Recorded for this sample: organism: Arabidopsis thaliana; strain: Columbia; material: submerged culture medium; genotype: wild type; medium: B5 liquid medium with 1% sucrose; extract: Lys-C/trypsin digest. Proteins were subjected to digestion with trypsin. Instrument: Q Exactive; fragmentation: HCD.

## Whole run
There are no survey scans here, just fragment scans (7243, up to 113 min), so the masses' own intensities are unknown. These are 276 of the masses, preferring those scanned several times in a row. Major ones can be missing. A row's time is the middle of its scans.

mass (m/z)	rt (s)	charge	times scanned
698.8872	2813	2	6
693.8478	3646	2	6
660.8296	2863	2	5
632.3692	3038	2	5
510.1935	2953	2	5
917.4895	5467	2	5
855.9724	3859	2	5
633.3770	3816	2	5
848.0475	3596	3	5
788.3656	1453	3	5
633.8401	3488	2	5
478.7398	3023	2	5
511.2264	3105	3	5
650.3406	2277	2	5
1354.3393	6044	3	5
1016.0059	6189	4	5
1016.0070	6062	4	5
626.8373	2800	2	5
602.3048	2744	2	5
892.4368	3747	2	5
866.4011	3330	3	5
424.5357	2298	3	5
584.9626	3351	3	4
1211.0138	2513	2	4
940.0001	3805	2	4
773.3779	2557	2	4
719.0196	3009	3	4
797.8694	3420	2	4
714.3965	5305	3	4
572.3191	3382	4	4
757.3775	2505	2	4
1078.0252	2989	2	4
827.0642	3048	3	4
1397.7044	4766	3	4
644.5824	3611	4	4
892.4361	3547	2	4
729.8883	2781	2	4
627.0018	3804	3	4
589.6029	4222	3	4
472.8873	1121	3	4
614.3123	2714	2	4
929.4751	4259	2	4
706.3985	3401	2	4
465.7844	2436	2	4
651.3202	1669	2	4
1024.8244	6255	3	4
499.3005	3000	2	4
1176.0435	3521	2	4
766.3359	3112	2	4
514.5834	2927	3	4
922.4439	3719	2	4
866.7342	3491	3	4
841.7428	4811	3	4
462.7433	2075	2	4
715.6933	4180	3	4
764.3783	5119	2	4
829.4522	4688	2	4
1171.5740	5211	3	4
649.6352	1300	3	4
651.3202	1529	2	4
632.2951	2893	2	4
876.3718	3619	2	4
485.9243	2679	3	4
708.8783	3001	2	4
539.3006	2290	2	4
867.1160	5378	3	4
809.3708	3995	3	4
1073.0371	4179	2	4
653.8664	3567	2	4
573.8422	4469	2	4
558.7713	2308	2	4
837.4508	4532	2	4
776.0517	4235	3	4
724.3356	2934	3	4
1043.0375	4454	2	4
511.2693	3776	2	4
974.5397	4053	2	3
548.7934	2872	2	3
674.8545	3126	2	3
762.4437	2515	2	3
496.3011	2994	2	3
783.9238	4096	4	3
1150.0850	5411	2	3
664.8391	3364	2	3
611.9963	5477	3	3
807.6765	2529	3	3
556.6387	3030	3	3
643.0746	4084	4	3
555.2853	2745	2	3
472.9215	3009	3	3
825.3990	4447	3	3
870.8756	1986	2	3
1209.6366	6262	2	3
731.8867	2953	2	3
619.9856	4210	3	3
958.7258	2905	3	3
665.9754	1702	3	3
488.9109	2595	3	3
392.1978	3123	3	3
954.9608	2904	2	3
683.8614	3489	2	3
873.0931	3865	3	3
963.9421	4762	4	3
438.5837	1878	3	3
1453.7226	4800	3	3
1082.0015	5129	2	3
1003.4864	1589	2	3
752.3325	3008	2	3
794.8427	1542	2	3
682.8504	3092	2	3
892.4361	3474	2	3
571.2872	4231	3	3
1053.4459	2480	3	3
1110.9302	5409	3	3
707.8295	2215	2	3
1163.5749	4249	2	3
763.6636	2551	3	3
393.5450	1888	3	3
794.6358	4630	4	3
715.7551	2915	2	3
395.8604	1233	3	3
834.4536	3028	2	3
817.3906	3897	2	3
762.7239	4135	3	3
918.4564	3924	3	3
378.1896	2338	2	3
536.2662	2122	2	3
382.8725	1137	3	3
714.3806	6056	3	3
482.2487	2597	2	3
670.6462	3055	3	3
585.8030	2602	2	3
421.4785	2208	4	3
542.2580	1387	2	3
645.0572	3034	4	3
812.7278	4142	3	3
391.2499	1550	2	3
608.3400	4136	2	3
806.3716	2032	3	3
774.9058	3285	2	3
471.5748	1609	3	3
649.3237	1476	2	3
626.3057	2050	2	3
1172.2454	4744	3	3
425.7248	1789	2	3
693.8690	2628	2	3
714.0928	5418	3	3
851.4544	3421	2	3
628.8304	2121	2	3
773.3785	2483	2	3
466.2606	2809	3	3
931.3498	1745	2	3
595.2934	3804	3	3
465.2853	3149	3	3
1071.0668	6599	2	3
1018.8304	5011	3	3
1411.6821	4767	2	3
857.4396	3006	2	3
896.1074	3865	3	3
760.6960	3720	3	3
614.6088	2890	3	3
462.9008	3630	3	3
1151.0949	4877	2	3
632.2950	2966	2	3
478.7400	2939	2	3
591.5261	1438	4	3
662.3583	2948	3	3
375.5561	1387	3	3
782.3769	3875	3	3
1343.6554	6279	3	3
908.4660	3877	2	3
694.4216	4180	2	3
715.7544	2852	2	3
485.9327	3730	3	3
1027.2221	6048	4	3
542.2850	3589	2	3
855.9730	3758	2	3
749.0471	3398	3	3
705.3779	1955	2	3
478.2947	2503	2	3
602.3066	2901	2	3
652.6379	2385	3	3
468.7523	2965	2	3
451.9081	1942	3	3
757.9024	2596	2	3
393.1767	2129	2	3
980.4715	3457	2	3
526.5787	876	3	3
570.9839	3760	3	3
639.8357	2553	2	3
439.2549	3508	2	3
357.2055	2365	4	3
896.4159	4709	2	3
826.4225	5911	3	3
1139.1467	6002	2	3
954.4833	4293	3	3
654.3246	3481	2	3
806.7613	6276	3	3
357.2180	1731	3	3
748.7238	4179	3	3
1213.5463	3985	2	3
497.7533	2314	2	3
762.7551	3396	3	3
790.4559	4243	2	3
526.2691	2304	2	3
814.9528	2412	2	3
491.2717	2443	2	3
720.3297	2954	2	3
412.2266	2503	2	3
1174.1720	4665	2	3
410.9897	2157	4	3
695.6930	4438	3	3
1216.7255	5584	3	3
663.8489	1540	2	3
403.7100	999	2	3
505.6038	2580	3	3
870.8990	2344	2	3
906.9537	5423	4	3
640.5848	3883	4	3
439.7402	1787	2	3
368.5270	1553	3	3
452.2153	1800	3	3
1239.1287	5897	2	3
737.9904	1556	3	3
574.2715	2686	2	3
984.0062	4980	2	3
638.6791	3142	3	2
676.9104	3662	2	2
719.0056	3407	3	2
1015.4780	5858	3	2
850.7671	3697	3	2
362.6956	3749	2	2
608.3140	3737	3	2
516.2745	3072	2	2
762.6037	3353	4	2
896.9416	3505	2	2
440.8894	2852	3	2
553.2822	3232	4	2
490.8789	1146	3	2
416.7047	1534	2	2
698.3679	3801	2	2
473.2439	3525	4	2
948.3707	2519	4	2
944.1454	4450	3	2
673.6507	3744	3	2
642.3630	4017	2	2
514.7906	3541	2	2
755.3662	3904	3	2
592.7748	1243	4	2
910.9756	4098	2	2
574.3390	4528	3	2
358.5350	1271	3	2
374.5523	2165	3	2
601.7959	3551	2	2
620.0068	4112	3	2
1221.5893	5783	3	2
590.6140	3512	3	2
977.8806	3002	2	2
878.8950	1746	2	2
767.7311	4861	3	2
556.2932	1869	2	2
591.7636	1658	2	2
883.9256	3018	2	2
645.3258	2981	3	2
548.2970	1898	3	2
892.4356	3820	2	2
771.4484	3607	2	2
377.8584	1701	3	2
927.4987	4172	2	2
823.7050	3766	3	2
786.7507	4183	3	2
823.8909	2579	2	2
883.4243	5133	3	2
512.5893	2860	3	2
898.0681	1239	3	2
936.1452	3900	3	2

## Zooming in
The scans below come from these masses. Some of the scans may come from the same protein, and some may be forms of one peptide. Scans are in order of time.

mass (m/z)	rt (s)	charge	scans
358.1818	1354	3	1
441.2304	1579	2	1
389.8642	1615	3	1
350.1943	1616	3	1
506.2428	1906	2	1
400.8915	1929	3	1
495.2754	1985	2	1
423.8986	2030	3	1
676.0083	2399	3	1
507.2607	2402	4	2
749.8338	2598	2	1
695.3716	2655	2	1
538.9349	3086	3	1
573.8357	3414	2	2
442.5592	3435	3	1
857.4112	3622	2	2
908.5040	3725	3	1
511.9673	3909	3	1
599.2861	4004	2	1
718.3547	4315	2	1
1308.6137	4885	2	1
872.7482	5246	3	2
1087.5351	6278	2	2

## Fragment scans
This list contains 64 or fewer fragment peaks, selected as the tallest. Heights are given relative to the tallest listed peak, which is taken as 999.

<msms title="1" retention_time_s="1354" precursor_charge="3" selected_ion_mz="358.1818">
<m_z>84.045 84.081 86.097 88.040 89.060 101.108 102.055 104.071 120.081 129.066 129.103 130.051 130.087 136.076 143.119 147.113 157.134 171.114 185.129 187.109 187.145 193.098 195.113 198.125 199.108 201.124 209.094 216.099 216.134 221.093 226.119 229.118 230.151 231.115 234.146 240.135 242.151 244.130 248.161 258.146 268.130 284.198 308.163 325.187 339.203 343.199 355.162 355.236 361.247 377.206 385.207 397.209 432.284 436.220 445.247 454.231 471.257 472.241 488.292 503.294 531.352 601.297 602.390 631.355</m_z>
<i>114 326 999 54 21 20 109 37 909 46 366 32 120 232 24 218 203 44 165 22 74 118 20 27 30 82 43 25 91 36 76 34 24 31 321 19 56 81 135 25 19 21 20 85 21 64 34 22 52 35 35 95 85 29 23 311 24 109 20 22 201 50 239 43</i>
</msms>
Likeliest peptide: DKVEFGYSK
Estimated confidence: near certain
Protein: Cystine lyase CORI3 (CORI3, Q9SUR6, Arabidopsis thaliana)
Assigned peaks:
147.113 y1 +K
234.146 y2 +S
397.209 y3 +Y
199.108 y3++
454.231 y4 +G
601.297 y5 +F
244.130 b2 +DK
343.199 b3 +V
472.241 b4 +E
129.103 y1-H2O
130.087 y1-NH3
436.220 y4-H2O
226.119 b2-H2O
325.187 b3-H2O
88.040 a1
216.134 a2
193.098 GY-CO internal
201.124 VE-CO internal
221.093 GY internal
229.118 VE internal
84.045 imm(E-H2O)
84.081 imm(K-NH3)
101.108 imm(K)
102.055 imm(E)
120.081 imm(F)
136.076 imm(Y)

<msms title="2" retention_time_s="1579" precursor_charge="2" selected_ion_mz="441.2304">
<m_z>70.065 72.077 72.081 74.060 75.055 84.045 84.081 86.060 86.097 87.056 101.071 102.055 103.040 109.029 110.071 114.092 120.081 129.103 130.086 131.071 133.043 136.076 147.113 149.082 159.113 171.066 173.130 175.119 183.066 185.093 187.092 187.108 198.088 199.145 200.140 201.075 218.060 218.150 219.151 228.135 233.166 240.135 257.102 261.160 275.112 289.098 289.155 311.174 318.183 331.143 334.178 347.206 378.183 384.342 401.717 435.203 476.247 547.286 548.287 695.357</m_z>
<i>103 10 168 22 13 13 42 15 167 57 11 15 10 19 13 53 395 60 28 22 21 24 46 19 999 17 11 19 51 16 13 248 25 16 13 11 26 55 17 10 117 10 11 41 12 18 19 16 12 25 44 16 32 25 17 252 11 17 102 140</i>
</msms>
Likeliest peptide: SVFLGC[Carbamidomethyl]AK
Estimated confidence: near certain
Protein: hypothetical protein (At4g07820, A0A654FMC7, Arabidopsis thaliana)
Assigned peaks:
147.113 y1 +K
218.150 y2 +A
378.183 y3 +C[Carbamidomethyl]
435.203 y4 +G
548.287 y5 +L
695.357 y6 +F
187.108 b2 +SV
334.178 b3 +F
129.103 y1-H2O
130.086 y1-NH3
200.140 y2-H2O
159.113 a2
218.060 GC[Carbamidomethyl] internal
233.166 FL-CO internal
261.160 FL internal
289.098 GC[Carbamidomethyl]A internal
318.183 FLG internal
331.143 LGC[Carbamidomethyl] internal
72.081 imm(V)
84.081 imm(K-NH3)
86.097 imm(L/I)
120.081 imm(F)
133.043 imm(C(cam))

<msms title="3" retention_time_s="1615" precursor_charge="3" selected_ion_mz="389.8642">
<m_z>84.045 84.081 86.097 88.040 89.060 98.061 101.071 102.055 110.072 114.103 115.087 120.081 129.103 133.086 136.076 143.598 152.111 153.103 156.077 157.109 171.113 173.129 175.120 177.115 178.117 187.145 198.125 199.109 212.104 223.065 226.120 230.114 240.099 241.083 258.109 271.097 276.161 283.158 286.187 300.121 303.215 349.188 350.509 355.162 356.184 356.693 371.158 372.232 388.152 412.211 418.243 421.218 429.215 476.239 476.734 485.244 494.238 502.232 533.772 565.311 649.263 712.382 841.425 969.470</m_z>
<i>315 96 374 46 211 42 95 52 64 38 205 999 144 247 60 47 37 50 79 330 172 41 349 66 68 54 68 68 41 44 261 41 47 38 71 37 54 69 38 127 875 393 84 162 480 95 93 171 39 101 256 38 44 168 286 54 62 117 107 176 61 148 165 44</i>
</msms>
Likeliest peptide: TPQEFFDKR
Estimated confidence: near certain
Protein: Cystine lyase CORI3 (CORI3, Q9SUR6, Arabidopsis thaliana)
Assigned peaks:
175.120 y1 +R
303.215 y2 +K
152.111 y2++
418.243 y3 +D
565.311 y4 +F
283.158 y4++
712.382 y5 +F
356.693 y5++
841.425 y6 +E
421.218 y6++
969.470 y7 +Q
485.244 y7++
533.772 y8++ +P
356.184 y8+++
199.109 b2 +TP
157.109 y1-H2O
286.187 y2-NH3
143.598 y2-NH3++
412.211 y6-H2O++
476.239 y7-H2O++
476.734 y7-NH3++
171.113 a2
198.125 PQ-CO internal
226.120 PQ internal
230.114 QE-CO internal
240.099 QE-H2O internal
258.109 QE internal
355.162 PQE internal
502.232 PQEF internal
84.045 imm(E-H2O)
84.081 imm(K-NH3)
88.040 imm(D)
101.071 imm(Q)
102.055 imm(E)
120.081 imm(F)

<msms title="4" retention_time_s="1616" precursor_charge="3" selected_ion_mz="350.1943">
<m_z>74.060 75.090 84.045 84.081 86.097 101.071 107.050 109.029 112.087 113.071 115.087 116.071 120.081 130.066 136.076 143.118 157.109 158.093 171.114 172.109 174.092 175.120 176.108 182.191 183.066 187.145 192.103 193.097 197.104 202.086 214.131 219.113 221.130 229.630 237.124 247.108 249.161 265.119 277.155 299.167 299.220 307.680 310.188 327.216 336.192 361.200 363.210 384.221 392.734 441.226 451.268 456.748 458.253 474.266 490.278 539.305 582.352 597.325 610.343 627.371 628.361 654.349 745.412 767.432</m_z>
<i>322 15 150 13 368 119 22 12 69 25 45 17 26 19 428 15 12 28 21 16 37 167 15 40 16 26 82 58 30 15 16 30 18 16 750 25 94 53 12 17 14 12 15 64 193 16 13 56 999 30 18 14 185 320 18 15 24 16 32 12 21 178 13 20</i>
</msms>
Likeliest peptide: TYLGRPWR
Estimated confidence: near certain
Protein: Probable pectinesterase/pectinesterase inhibitor 17 (PME17, O22149, Arabidopsis thaliana) (or a close relative)
Assigned peaks:
175.120 y1 +R
361.200 y2 +W
458.253 y3 +P
229.630 y3++
307.680 y4++ +R
336.192 y5++ +G
392.734 y6++ +L
474.266 y7++ +Y
265.119 b2 +TY
157.109 y1-H2O
158.093 y1-NH3
441.226 y3-NH3
597.325 y4-NH3
299.167 y4-NH3++
654.349 y5-NH3
767.432 y6-NH3
384.221 y6-NH3++
247.108 b2-H2O
74.060 a1
237.124 a2
143.118 LG-CO internal
171.114 LG internal
214.131 GR internal
249.161 YL-CO internal
277.155 YL internal
327.216 LGR internal
490.278 YLGR internal
86.097 imm(L/I)
112.087 imm(R-NH3)
136.076 imm(Y)

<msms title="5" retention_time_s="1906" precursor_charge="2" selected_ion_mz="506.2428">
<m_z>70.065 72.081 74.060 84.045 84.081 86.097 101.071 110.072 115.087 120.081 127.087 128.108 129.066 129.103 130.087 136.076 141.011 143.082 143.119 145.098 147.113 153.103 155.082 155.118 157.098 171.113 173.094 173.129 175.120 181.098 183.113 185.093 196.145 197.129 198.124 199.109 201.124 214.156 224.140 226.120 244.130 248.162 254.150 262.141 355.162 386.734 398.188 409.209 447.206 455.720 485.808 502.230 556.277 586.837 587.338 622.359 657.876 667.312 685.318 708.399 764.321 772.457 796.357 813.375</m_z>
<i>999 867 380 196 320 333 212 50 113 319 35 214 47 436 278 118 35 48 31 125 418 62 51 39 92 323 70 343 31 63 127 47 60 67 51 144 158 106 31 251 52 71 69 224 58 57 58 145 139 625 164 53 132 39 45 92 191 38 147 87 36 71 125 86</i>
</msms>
Against scan 3, this peptide measures about 156.10 Da lighter. Recurring here: that scan's b2. Shifted by that mass: that scan's y2 to 147.113 (y1 here), y3 to 262.141 (y2 here), y4 to 409.209 (y3 here), y5 to 556.277 (y4 here), y6 to 685.318 (y5 here).
Likeliest peptide: TPQEFFDK
Estimated confidence: near certain
Protein: Cystine lyase CORI3 (CORI3, Q9SUR6, Arabidopsis thaliana)
Assigned peaks:
147.113 y1 +K
262.141 y2 +D
409.209 y3 +F
556.277 y4 +F
685.318 y5 +E
813.375 y6 +Q
455.720 y7++ +P
199.109 b2 +TP
129.103 y1-H2O
130.087 y1-NH3
244.130 y2-H2O
667.312 y5-H2O
796.357 y6-NH3
398.188 y6-H2O++
447.206 y7-NH3++
181.098 b2-H2O
74.060 a1
171.113 a2
198.124 PQ-CO internal
226.120 PQ internal
355.162 PQE internal
502.230 PQEF internal
70.065 imm(P)
84.045 imm(E-H2O)
84.081 imm(K-NH3)
101.071 imm(Q)
120.081 imm(F)

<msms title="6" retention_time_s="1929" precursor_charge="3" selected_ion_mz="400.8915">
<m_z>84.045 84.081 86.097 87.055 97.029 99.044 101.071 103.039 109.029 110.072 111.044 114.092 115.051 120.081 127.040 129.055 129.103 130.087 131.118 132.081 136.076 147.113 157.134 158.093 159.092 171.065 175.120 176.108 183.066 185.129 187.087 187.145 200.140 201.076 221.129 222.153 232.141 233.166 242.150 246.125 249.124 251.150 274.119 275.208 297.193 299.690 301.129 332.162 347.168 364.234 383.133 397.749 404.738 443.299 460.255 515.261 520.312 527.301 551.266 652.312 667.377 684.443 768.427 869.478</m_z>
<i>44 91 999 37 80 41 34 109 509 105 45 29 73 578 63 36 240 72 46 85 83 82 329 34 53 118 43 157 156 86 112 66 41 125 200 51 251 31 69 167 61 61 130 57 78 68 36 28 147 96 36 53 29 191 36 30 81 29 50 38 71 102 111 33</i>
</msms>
Likeliest peptide: ALFTTFSGTKK
Estimated confidence: near certain
Protein: Heparanase-like protein 3 (At5g34940, Q9FZP1, Arabidopsis thaliana)
Assigned peaks:
147.113 y1 +K
275.208 y2 +K
520.312 y5 +SGT
667.377 y6 +F
768.427 y7 +T
869.478 y8 +T
185.129 b2 +AL
129.103 y1-H2O
130.087 y1-NH3
157.134 a2
84.081 imm(K-NH3)
86.097 imm(L/I)
120.081 imm(F)

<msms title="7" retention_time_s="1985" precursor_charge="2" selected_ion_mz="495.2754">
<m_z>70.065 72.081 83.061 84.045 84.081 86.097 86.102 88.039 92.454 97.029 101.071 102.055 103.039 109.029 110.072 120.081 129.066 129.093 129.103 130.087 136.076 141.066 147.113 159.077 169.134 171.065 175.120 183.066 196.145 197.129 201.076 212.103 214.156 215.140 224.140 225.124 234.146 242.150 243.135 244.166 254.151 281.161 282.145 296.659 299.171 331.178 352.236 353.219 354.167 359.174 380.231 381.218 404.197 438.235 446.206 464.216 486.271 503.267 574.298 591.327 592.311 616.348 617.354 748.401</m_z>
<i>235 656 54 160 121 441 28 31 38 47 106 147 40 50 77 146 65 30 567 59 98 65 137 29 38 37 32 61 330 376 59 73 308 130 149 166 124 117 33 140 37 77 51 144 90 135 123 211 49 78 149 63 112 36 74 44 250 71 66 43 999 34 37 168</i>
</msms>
Likeliest peptide: QLGVPGGFSK
Estimated confidence: near certain
Protein: DUF4197 domain-containing protein (PSPTO_1518, Q886Q9, Pseudomonas syringae)
Assigned peaks:
147.113 y1 +K
234.146 y2 +S
381.218 y3 +F
438.235 y4 +G
592.311 y6 +PG
296.659 y6++
748.401 y8 +GV
242.150 b2 +QL
299.171 b3 +G
129.103 y1-H2O
130.087 y1-NH3
574.298 y6-H2O
224.140 b2-H2O
225.124 b2-NH3
281.161 b3-H2O
282.145 b3-NH3
380.231 b4-H2O
591.327 b7-H2O
101.071 a1
214.156 a2
486.271 p-H2O++
169.134 VP-CO internal
197.129 VP internal
212.103 PGG internal
254.151 GVP internal
359.174 PGGF internal
446.206 PGGFS internal
70.065 imm(P)
72.081 imm(V)
84.045 imm(Q-NH3)
84.081 imm(K-NH3)
86.097 imm(L/I)
120.081 imm(F)

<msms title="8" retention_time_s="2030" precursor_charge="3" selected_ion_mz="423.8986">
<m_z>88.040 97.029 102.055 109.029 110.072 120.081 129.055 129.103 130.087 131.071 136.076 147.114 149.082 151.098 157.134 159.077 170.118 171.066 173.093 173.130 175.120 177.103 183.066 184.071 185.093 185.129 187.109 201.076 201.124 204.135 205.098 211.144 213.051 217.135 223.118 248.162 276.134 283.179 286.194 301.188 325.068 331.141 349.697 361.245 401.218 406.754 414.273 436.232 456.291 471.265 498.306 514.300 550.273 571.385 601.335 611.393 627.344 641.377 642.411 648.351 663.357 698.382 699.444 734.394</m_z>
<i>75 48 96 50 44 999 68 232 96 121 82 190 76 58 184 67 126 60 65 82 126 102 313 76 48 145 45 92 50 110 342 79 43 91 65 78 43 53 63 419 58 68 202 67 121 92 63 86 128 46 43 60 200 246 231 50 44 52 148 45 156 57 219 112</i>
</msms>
Likeliest peptide: NDEVRIELPGK
Estimated confidence: near certain
Protein: DUF4197 domain-containing protein (PSPTO_1518, Q886Q9, Pseudomonas syringae)
Assigned peaks:
147.114 y1 +K
204.135 y2 +G
301.188 y3 +P
151.098 y3++
414.273 y4 +L
406.754 y7++ +RIE
456.291 y8++ +V
129.103 y1-H2O
130.087 y1-NH3
187.109 y2-NH3
283.179 y3-H2O
213.051 b2-NH3
88.040 imm(D)
102.055 imm(E)

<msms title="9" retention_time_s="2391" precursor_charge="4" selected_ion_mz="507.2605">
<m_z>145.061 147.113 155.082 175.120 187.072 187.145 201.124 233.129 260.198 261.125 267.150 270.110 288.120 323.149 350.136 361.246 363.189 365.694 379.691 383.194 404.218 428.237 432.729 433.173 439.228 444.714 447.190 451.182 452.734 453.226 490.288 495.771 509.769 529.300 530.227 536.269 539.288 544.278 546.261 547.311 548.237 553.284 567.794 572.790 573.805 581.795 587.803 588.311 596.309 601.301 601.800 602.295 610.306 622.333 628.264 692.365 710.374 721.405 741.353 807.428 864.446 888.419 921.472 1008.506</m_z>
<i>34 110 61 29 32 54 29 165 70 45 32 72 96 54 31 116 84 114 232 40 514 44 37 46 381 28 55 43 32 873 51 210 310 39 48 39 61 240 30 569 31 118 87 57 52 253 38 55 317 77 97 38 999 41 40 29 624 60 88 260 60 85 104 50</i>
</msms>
Likeliest peptide: RRDC[Carbamidomethyl]GLFLSGGPYGETIK
Estimated confidence: near certain
Protein: hypothetical protein (At4g07820, A0A654FMC7, Arabidopsis thaliana)
Assigned peaks:
147.113 y1 +K
260.198 y2 +I
361.246 y3 +T
490.288 y4 +E
547.311 y5 +G
710.374 y6 +Y
807.428 y7 +P
404.218 y7++
864.446 y8 +G
432.729 y8++
921.472 y9 +G
1008.506 y10 +S
428.237 b3 +RRD
323.149 b5++ +C[Carbamidomethyl]G
379.691 b6++ +L
453.226 b7++ +F
509.769 b8++ +L
553.284 b9++ +S
581.795 b10++ +G
610.306 b11++ +G
529.300 y5-H2O
692.365 y6-H2O
628.264 b5-NH3
741.353 b6-NH3
888.419 b7-NH3
444.714 b7-NH3++
544.278 b9-H2O++
572.790 b10-H2O++
601.301 b11-H2O++
145.061 SG internal
155.082 GP internal
187.072 GE internal
201.124 LS internal
233.129 PY-CO internal
261.125 PY internal
270.110 GET-H2O internal
288.120 GET internal
350.136 YGE internal
447.190 PYGE internal
451.182 YGET internal
548.237 PYGET internal
601.800 b11-H2O++ M+1

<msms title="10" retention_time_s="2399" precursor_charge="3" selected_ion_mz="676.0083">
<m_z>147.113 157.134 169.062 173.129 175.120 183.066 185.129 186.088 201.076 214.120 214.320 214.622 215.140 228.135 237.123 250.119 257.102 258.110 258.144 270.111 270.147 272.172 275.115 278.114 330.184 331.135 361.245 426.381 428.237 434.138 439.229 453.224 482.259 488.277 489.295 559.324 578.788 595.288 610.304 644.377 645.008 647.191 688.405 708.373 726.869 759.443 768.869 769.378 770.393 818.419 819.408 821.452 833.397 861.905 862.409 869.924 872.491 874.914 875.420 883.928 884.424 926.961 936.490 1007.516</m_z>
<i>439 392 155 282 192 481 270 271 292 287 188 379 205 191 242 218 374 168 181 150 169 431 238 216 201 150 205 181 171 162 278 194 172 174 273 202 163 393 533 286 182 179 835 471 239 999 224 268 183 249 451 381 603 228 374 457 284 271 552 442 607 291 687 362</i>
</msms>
The same neutral mass as scan 9, at another charge and at about the same time. Recurring here: that scan's b3, b7++, b11++, y1 and y3.
Likeliest peptide: RRDC[Carbamidomethyl]GLFLSGGPYGETIK
Estimated confidence: very likely
Protein: hypothetical protein (At4g07820, A0A654FMC7, Arabidopsis thaliana)
Assigned peaks:
147.113 y1 +K
361.245 y3 +TI
428.237 b3 +RRD
214.622 b3++
453.224 b7++
610.304 b11++
768.869 b14++ +PYG
833.397 b15++ +E
874.914 b16-H2O++
258.144 LSG internal
875.420 b16-H2O++ M+1

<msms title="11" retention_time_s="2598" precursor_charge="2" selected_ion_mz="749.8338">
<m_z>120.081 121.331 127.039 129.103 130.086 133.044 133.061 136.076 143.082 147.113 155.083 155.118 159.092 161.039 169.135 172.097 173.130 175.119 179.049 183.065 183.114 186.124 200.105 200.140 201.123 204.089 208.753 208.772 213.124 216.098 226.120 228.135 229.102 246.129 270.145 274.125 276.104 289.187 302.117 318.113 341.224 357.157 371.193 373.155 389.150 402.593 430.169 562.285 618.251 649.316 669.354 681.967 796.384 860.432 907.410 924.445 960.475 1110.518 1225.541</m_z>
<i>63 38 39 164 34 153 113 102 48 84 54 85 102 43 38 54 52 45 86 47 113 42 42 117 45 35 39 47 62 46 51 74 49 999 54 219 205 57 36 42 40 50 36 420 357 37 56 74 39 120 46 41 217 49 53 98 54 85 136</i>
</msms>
Likeliest peptide: C[Carbamidomethyl]IDWQFSGSEAAK
Estimated confidence: near certain
Protein: Cystine lyase CORI3 (CORI3, Q9SUR6, Arabidopsis thaliana)
Assigned peaks:
147.113 y1 +K
289.187 y3 +AA
562.285 y6 +GSE
649.316 y7 +S
796.384 y8 +F
924.445 y9 +Q
1110.518 y10 +W
1225.541 y11 +D
274.125 b2 +C[Carbamidomethyl]I
389.150 b3 +D
129.103 y1-H2O
130.086 y1-NH3
200.140 y2-H2O
201.123 y2-NH3
907.410 y9-NH3
133.044 a1
246.129 a2
143.082 AA internal
302.117 DW internal
120.081 imm(F)
159.092 imm(W)

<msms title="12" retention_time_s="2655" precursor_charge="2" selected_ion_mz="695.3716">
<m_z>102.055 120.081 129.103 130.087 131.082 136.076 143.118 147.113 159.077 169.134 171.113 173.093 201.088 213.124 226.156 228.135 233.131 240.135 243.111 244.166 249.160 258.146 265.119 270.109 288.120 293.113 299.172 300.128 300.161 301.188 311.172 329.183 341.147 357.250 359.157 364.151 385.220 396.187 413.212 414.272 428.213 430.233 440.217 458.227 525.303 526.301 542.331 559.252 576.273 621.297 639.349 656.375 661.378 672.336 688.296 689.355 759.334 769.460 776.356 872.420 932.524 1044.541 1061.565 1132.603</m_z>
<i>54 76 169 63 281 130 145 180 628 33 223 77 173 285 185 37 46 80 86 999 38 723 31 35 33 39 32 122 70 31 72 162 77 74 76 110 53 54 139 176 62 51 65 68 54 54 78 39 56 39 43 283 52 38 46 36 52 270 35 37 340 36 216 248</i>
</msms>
Likeliest peptide: SAVAEYLNQGLPK
Estimated confidence: near certain
Protein: Cystine lyase CORI3 (CORI3, Q9SUR6, Arabidopsis thaliana)
Assigned peaks:
147.113 y1 +K
244.166 y2 +P
357.250 y3 +L
414.272 y4 +G
542.331 y5 +Q
656.375 y6 +N
769.460 y7 +L
932.524 y8 +Y
1061.565 y9 +E
1132.603 y10 +A
159.077 b2 +SA
258.146 b3 +V
329.183 b4 +A
458.227 b5 +E
129.103 y1-H2O
130.087 y1-NH3
226.156 y2-H2O
525.303 y5-NH3
639.349 y6-NH3
1044.541 y9-NH3
240.135 b3-H2O
311.172 b4-H2O
440.217 b5-H2O
131.082 a2
301.188 a4
430.233 a5
143.118 AV-CO internal
171.113 AV internal
173.093 AE-CO internal
201.088 AE internal
228.135 LN internal
243.111 NQ internal
265.119 EY-CO internal
293.113 EY internal
299.172 QGL internal
364.151 AEY internal
102.055 imm(E)
136.076 imm(Y)

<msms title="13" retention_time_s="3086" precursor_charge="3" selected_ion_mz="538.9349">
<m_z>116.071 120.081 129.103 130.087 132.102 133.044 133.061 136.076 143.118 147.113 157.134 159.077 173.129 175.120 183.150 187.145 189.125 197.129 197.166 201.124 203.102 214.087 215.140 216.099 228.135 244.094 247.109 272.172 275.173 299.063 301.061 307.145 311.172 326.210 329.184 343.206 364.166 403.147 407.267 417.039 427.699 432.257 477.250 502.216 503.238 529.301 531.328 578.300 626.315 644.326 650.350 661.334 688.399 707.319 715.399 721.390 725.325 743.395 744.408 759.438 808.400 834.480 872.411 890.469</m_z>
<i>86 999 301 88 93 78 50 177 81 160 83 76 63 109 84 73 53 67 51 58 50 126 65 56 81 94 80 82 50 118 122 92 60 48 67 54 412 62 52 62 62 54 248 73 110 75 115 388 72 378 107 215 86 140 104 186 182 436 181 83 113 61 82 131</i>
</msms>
Likeliest peptide: KLTADDVFM[Oxidation]TLGC[Carbamidomethyl]K
Estimated confidence: near certain
Protein: Cystine lyase CORI3 (CORI3, Q9SUR6, Arabidopsis thaliana)
Assigned peaks:
147.113 y1 +K
307.145 y2 +C[Carbamidomethyl]
364.166 y3 +G
477.250 y4 +L
578.300 y5 +T
725.325 y6 +M[Oxidation]
872.411 y7 +F
529.301 b5
644.326 b6 +D
743.395 b7 +V
890.469 b8 +F
626.315 b11++ +M[Oxidation]TL
129.103 y1-H2O
130.087 y1-NH3
661.334 y6-CH4SO
707.319 y6-H2O
808.400 y7-CH4SO
427.699 y7-H2O++
326.210 b3-NH3
715.399 a7
187.145 LT-CO internal
197.129 LT-H2O internal
215.140 LT internal
403.147 TADD internal
120.081 imm(F)
133.044 imm(C(cam))

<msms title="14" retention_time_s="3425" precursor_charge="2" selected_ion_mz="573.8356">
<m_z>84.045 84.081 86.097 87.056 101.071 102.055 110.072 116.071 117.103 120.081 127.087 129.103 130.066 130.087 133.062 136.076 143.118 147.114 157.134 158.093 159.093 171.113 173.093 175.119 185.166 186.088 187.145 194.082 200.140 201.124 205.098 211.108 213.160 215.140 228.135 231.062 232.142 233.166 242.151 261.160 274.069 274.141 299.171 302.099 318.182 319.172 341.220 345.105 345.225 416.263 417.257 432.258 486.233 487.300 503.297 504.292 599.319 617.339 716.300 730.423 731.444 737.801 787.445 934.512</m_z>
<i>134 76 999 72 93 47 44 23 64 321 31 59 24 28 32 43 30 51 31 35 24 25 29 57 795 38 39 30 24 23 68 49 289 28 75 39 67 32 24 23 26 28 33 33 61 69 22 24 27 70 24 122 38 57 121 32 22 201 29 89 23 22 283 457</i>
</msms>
Likeliest peptide: VIFGLNALSGR
Estimated confidence: near certain
Protein: Heparanase-like protein 3 (At5g34940, Q9FZP1, Arabidopsis thaliana)
Assigned peaks:
175.119 y1 +R
232.142 y2 +G
319.172 y3 +S
432.258 y4 +L
503.297 y5 +A
617.339 y6 +N
730.423 y7 +L
787.445 y8 +G
934.512 y9 +F
213.160 b2 +VI
158.093 y1-NH3
185.166 a2
143.118 GL-CO internal
171.113 GL internal
186.088 NA internal
200.140 LN-CO internal
201.124 LS internal
205.098 FG internal
228.135 LN internal
233.166 IF-CO internal
261.160 IF internal
299.171 LNA internal
318.182 IFG internal
86.097 imm(L/I)
87.056 imm(N)
120.081 imm(F)

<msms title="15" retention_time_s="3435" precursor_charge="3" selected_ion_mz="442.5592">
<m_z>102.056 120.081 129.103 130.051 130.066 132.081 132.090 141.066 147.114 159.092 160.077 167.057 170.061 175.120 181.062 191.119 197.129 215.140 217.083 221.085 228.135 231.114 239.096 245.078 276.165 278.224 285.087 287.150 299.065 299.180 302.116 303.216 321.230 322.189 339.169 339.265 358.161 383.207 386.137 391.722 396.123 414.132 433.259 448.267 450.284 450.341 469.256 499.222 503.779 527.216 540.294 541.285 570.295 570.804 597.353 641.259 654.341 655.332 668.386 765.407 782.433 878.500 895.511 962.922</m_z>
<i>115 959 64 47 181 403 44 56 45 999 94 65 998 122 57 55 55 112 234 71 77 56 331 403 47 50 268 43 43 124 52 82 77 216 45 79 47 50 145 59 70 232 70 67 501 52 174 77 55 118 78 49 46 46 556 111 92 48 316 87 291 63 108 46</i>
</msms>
Likeliest peptide: WDELNAFFRK
Estimated confidence: near certain
Protein: Heparanase-like protein 3 (At5g34940, Q9FZP1, Arabidopsis thaliana)
Assigned peaks:
147.114 y1 +K
303.216 y2 +R
450.284 y3 +F
597.353 y4 +F
299.180 y4++
668.386 y5 +A
782.433 y6 +N
391.722 y6++
895.511 y7 +L
448.267 y7++
570.295 y9++ +DE
302.116 b2 +WD
129.103 y1-H2O
433.259 y3-NH3
765.407 y6-NH3
383.207 y6-NH3++
878.500 y7-NH3
503.779 y8-H2O++
641.259 b5-NH3
217.083 DE-CO internal
228.135 LN internal
245.078 DE internal
358.161 DEL internal
102.056 imm(E)
120.081 imm(F)
159.092 imm(W)

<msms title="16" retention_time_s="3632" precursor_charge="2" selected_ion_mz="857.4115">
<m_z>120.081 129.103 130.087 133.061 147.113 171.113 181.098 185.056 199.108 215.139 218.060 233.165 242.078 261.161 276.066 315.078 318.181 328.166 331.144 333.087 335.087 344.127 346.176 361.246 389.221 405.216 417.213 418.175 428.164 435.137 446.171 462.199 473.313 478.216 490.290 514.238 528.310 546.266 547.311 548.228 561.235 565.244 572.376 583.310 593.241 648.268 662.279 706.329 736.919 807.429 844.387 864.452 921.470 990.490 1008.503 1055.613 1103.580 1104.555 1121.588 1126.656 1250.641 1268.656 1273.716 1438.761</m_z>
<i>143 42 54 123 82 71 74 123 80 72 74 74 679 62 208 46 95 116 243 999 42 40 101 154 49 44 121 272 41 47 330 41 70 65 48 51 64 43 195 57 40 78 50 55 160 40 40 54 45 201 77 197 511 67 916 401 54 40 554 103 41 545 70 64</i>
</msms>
Compared with scan 9, the neutral mass is about 312.20 Da lighter. Recurring here: scan 9's y1, y3, y4, y5, y7, y8, y9 and y10.
Likeliest peptide: DC[Carbamidomethyl]GLFLSGGPYGETIK
Estimated confidence: near certain
Protein: hypothetical protein (At4g07820, A0A654FMC7, Arabidopsis thaliana)
Assigned peaks:
147.113 y1 +K
361.246 y3 +TI
490.290 y4 +E
547.311 y5 +G
807.429 y7 +PY
864.452 y8 +G
921.470 y9 +G
1008.503 y10 +S
1121.588 y11 +L
1268.656 y12 +F
1438.761 y14 +GL
276.066 b2 +DC[Carbamidomethyl]
333.087 b3 +G
446.171 b4 +L
593.241 b5 +F
706.329 b6 +L
129.103 y1-H2O
130.087 y1-NH3
990.490 y10-H2O
1103.580 y11-H2O
1104.555 y11-NH3
1250.641 y12-H2O
315.078 b3-H2O
428.164 b4-H2O
418.175 a4
565.244 a5
171.113 GL internal
215.139 TI internal
218.060 C[Carbamidomethyl]G internal
233.165 LF-CO internal
261.161 LF internal
318.181 GLF internal
331.144 C[Carbamidomethyl]GL internal
405.216 FLSG internal
478.216 C[Carbamidomethyl]GLF internal
120.081 imm(F)
Probable second peptide in the scan: EIPTFAPGDTIVVQVK (2+, m/z 857.48): y4 473.313, y5 572.376, y10 1055.613, y11 1126.656, y12 1273.716

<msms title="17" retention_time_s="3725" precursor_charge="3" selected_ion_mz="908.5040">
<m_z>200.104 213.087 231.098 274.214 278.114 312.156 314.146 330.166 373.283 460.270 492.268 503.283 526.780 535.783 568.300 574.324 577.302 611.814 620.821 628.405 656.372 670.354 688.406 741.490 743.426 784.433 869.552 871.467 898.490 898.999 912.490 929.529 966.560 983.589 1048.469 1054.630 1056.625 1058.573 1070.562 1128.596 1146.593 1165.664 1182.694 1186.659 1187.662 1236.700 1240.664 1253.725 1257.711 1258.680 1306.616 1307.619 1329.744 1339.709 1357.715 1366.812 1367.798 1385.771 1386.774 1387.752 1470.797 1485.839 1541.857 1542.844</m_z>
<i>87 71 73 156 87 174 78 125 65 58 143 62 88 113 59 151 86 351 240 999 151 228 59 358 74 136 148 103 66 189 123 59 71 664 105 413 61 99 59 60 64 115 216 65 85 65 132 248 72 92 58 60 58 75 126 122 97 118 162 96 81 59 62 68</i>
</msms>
Likeliest peptide: not identified

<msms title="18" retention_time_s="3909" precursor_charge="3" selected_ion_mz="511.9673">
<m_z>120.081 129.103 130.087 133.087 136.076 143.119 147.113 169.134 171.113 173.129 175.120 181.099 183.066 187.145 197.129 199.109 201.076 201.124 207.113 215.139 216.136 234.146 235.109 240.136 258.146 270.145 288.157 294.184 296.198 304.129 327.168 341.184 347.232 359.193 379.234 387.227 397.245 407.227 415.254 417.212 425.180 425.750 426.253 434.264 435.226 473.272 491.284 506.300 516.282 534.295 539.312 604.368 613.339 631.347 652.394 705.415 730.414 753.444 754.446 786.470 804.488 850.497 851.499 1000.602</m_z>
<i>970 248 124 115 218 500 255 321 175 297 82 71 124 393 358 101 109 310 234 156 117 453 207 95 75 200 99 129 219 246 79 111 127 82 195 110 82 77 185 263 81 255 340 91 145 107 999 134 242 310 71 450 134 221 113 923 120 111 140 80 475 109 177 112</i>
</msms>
Likeliest peptide: FSSIVPVVTLGSISK
Estimated confidence: near certain
Protein: Cystine lyase CORI3 (CORI3, Q9SUR6, Arabidopsis thaliana)
Assigned peaks:
147.113 y1 +K
234.146 y2 +S
347.232 y3 +I
434.264 y4 +S
491.284 y5 +G
604.368 y6 +L
705.415 y7 +T
804.488 y8 +V
1000.602 y10 +PV
235.109 b2 +FS
435.226 b4 +SI
534.295 b5 +V
631.347 b6 +P
730.414 b7 +V
129.103 y1-H2O
130.087 y1-NH3
216.136 y2-H2O
473.272 y5-H2O
786.470 y8-H2O
304.129 b3-H2O
417.212 b4-H2O
516.282 b5-H2O
613.339 b6-H2O
207.113 a2
407.227 a4
506.300 p-NH3+++
143.119 LG-CO internal
169.134 VP-CO internal
171.113 LG internal
173.129 SI-CO internal
187.145 TL-CO internal
197.129 VP internal
201.124 SI internal
215.139 TL internal
240.136 LGS-H2O internal
258.146 LGS internal
270.145 SSI-H2O internal
288.157 SSI internal
296.198 VPV internal
359.193 TLGS internal
387.227 SSIV internal
397.245 SIVP internal
120.081 imm(F)

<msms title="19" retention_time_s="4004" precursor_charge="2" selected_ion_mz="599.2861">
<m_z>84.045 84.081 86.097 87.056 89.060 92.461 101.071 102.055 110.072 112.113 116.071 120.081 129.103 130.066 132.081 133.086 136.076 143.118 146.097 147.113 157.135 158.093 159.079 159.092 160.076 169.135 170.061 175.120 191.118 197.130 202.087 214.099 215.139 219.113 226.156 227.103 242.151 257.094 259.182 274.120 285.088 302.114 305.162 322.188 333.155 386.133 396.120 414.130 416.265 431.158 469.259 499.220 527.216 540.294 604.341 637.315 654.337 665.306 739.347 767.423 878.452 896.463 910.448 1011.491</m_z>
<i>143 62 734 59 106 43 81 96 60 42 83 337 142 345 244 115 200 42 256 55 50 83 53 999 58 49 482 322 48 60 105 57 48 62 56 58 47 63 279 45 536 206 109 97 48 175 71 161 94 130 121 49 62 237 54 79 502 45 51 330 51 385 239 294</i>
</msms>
Against scan 15, this peptide measures about 128.10 Da lighter. Shared peaks include that scan's b2. Shifted by that mass: scan 15's y2 to 175.120 (y1 here), y3 to 322.188 (y2 here), y4 to 469.259 (y3 here), y5 to 540.294 (y4 here), y6 to 654.337 (y5 here).
Likeliest peptide: WDELNAFFR
Estimated confidence: near certain
Protein: Heparanase-like protein 3 (At5g34940, Q9FZP1, Arabidopsis thaliana)
Assigned peaks:
175.120 y1 +R
322.188 y2 +F
469.259 y3 +F
540.294 y4 +A
654.337 y5 +N
767.423 y6 +L
896.463 y7 +E
1011.491 y8 +D
302.114 b2 +WD
431.158 b3 +E
158.093 y1-NH3
305.162 y2-NH3
637.315 y5-NH3
878.452 y7-H2O
274.120 a2
191.118 AF-CO internal
219.113 AF internal
333.155 NAF internal
84.045 imm(E-H2O)
86.097 imm(L/I)
87.056 imm(N)
102.055 imm(E)
120.081 imm(F)
159.092 imm(W)

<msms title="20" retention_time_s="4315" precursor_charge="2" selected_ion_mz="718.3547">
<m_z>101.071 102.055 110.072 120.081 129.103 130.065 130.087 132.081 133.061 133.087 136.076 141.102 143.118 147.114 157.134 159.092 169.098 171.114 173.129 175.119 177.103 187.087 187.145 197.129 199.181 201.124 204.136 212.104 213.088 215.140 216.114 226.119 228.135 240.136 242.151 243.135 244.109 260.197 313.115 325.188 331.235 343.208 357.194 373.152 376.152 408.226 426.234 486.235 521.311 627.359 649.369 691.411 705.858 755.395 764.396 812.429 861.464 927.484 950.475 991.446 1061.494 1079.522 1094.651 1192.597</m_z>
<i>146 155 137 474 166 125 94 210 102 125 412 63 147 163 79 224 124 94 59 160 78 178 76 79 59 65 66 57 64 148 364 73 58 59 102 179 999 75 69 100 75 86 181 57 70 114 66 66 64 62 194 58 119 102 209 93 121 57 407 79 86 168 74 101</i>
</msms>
Likeliest peptide: GWLEWDGNFALK
Estimated confidence: near certain
Protein: Probable pectinesterase/pectinesterase inhibitor 17 (PME17, O22149, Arabidopsis thaliana)
Assigned peaks:
147.114 y1 +K
260.197 y2 +L
331.235 y3 +A
649.369 y6 +GNF
325.188 y6++
764.396 y7 +D
950.475 y8 +W
1079.522 y9 +E
1192.597 y10 +L
244.109 b2 +GW
357.194 b3 +L
486.235 b4 +E
129.103 y1-H2O
130.087 y1-NH3
216.114 a2
215.140 LE-CO internal
243.135 LE internal
102.055 imm(E)
120.081 imm(F)
159.092 imm(W)

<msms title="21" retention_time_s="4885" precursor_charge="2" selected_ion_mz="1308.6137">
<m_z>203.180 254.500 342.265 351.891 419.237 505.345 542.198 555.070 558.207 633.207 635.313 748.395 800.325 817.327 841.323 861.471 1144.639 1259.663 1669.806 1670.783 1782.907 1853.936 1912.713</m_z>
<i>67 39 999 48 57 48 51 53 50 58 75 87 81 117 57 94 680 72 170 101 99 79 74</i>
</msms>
Likeliest peptide: C[Carbamidomethyl]NNGGFLAIC[Carbamidomethyl]SYDPSVILSERPF
Estimated confidence: very likely
Protein: hypothetical protein (At4g07820, A0A654FMC7, Arabidopsis thaliana)
Assigned peaks:
419.237 y3 +RPF
635.313 y5 +SE
748.395 y6 +L
861.471 y7 +I
1144.639 y10 +PSV
1259.663 y11 +D
1669.806 y14 +C[Carbamidomethyl]SY
1782.907 y15 +I
1853.936 y16 +A
633.207 b6-NH3
817.327 b8-NH3

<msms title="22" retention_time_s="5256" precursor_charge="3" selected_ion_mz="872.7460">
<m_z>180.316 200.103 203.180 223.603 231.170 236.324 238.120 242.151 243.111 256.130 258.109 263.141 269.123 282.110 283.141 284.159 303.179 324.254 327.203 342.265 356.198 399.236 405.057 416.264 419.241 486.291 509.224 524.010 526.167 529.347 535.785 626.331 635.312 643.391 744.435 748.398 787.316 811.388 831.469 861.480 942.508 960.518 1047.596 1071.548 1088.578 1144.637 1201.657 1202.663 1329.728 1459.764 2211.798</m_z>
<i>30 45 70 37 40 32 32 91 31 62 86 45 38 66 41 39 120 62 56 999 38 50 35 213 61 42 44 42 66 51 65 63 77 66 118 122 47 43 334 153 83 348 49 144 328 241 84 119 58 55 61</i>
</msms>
Same neutral mass as scan 21, at another charge, but 6 min later. Recurring here: scan 21's y3, y5, y6, y7 and y10.
Likeliest peptide: C[Carbamidomethyl]NNGGFLAIC[Carbamidomethyl]SYDPSVILSERPF
Estimated confidence: very likely
Protein: hypothetical protein (At4g07820, A0A654FMC7, Arabidopsis thaliana)
Assigned peaks:
263.141 y2 +PF
419.241 y3 +R
635.312 y5 +SE
748.398 y6 +L
861.480 y7 +I
1047.596 y9 +SV
1144.637 y10 +P

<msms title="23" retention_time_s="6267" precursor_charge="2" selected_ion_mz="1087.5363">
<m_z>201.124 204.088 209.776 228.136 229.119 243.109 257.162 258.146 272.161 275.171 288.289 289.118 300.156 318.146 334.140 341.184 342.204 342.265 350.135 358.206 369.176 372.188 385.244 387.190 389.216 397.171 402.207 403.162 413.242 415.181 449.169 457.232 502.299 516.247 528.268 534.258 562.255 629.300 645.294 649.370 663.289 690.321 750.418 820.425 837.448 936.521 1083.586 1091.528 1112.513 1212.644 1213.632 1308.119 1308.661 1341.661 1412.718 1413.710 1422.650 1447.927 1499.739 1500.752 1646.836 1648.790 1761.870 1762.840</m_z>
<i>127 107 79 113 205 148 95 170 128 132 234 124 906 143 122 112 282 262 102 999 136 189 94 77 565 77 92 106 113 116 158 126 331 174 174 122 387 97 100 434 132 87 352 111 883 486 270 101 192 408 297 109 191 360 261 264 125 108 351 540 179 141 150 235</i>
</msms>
Likeliest peptide: ADIIDFSAEEFVSTFLNQK
Estimated confidence: near certain
Protein: hypothetical protein (At4g07820, A0A654FMC7, Arabidopsis thaliana)
Assigned peaks:
275.171 y2 +QK
389.216 y3 +N
502.299 y4 +L
649.370 y5 +F
750.418 y6 +T
837.448 y7 +S
936.521 y8 +V
1083.586 y9 +F
1212.644 y10 +E
1341.661 y11 +E
1412.718 y12 +A
1499.739 y13 +S
300.156 b3 +ADI
413.242 b4 +I
528.268 b5 +D
257.162 y2-H2O
258.146 y2-NH3
372.188 y3-NH3
820.425 y7-NH3
272.161 a3
385.244 a4
201.124 DI-CO internal
228.136 LN internal
229.119 DI internal
243.109 NQ internal
342.204 DII internal
350.135 DFS internal
457.232 DIID internal
1413.710 y12 M+1
1500.752 y13 M+1

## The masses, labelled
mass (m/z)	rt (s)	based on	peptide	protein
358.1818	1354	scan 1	DKVEFGYSK	CORI3
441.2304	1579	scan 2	SVFLGC[Carbamidomethyl]AK	hypothetical protein (A0A654FMC7)
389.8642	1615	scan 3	TPQEFFDKR	CORI3
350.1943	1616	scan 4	TYLGRPWR	PME17 (or a close relative)
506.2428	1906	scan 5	TPQEFFDK	CORI3
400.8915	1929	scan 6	ALFTTFSGTKK	At5g34940
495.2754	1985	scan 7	QLGVPGGFSK	DUF4197 domain-containing protein (Q886Q9)
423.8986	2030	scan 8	NDEVRIELPGK	DUF4197 domain-containing protein (Q886Q9)
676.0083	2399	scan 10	RRDC[Carbamidomethyl]GLFLSGGPYGETIK	hypothetical protein (A0A654FMC7)
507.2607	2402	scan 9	RRDC[Carbamidomethyl]GLFLSGGPYGETIK	hypothetical protein (A0A654FMC7)
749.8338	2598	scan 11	C[Carbamidomethyl]IDWQFSGSEAAK	CORI3
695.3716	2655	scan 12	SAVAEYLNQGLPK	CORI3
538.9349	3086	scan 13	KLTADDVFM[Oxidation]TLGC[Carbamidomethyl]K	CORI3
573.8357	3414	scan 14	VIFGLNALSGR	At5g34940
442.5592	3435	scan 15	WDELNAFFRK	At5g34940
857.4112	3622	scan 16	DC[Carbamidomethyl]GLFLSGGPYGETIK	hypothetical protein (A0A654FMC7)
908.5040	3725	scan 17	unlabelled	-
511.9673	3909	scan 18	FSSIVPVVTLGSISK	CORI3
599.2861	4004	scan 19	WDELNAFFR	At5g34940
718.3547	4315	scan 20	GWLEWDGNFALK	PME17
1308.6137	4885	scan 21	C[Carbamidomethyl]NNGGFLAIC[Carbamidomethyl]SYDPSVILSERPF	hypothetical protein (A0A654FMC7)
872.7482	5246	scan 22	C[Carbamidomethyl]NNGGFLAIC[Carbamidomethyl]SYDPSVILSERPF	hypothetical protein (A0A654FMC7)
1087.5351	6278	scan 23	ADIIDFSAEEFVSTFLNQK	hypothetical protein (A0A654FMC7)

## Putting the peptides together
- Scans 1, 3, 5, 11, 12, 13 and 18: 7 peptides of Cystine lyase CORI3 (CORI3, Q9SUR6, Arabidopsis thaliana). These scans cover residues 6-18, 84-110, 231-245, 300-308 and 314-322 of its 422 residues.
- Scans 2, 9, 10, 16, 21, 22 and 23: 5 peptides of hypothetical protein (At4g07820, A0A654FMC7, Arabidopsis thaliana). These scans cover residues 65-101, 128-135 and 138-160 of its 160 residues.
- Scans 4 and 20: 2 peptides of Probable pectinesterase/pectinesterase inhibitor 17 (PME17, O22149, Arabidopsis thaliana). These scans cover residues 414-421 and 441-452 of its 511 residues. 1 of the peptides could also come from a close relative.
- Scans 6, 14, 15 and 19: 4 peptides of Heparanase-like protein 3 (At5g34940, Q9FZP1, Arabidopsis thaliana). These scans cover residues 139-148, 153-163 and 394-404 of its 536 residues.
- Scans 7 and 8: 2 peptides of DUF4197 domain-containing protein (PSPTO_1518, Q886Q9, Pseudomonas syringae). These scans cover residues 52-72 of its 229 residues.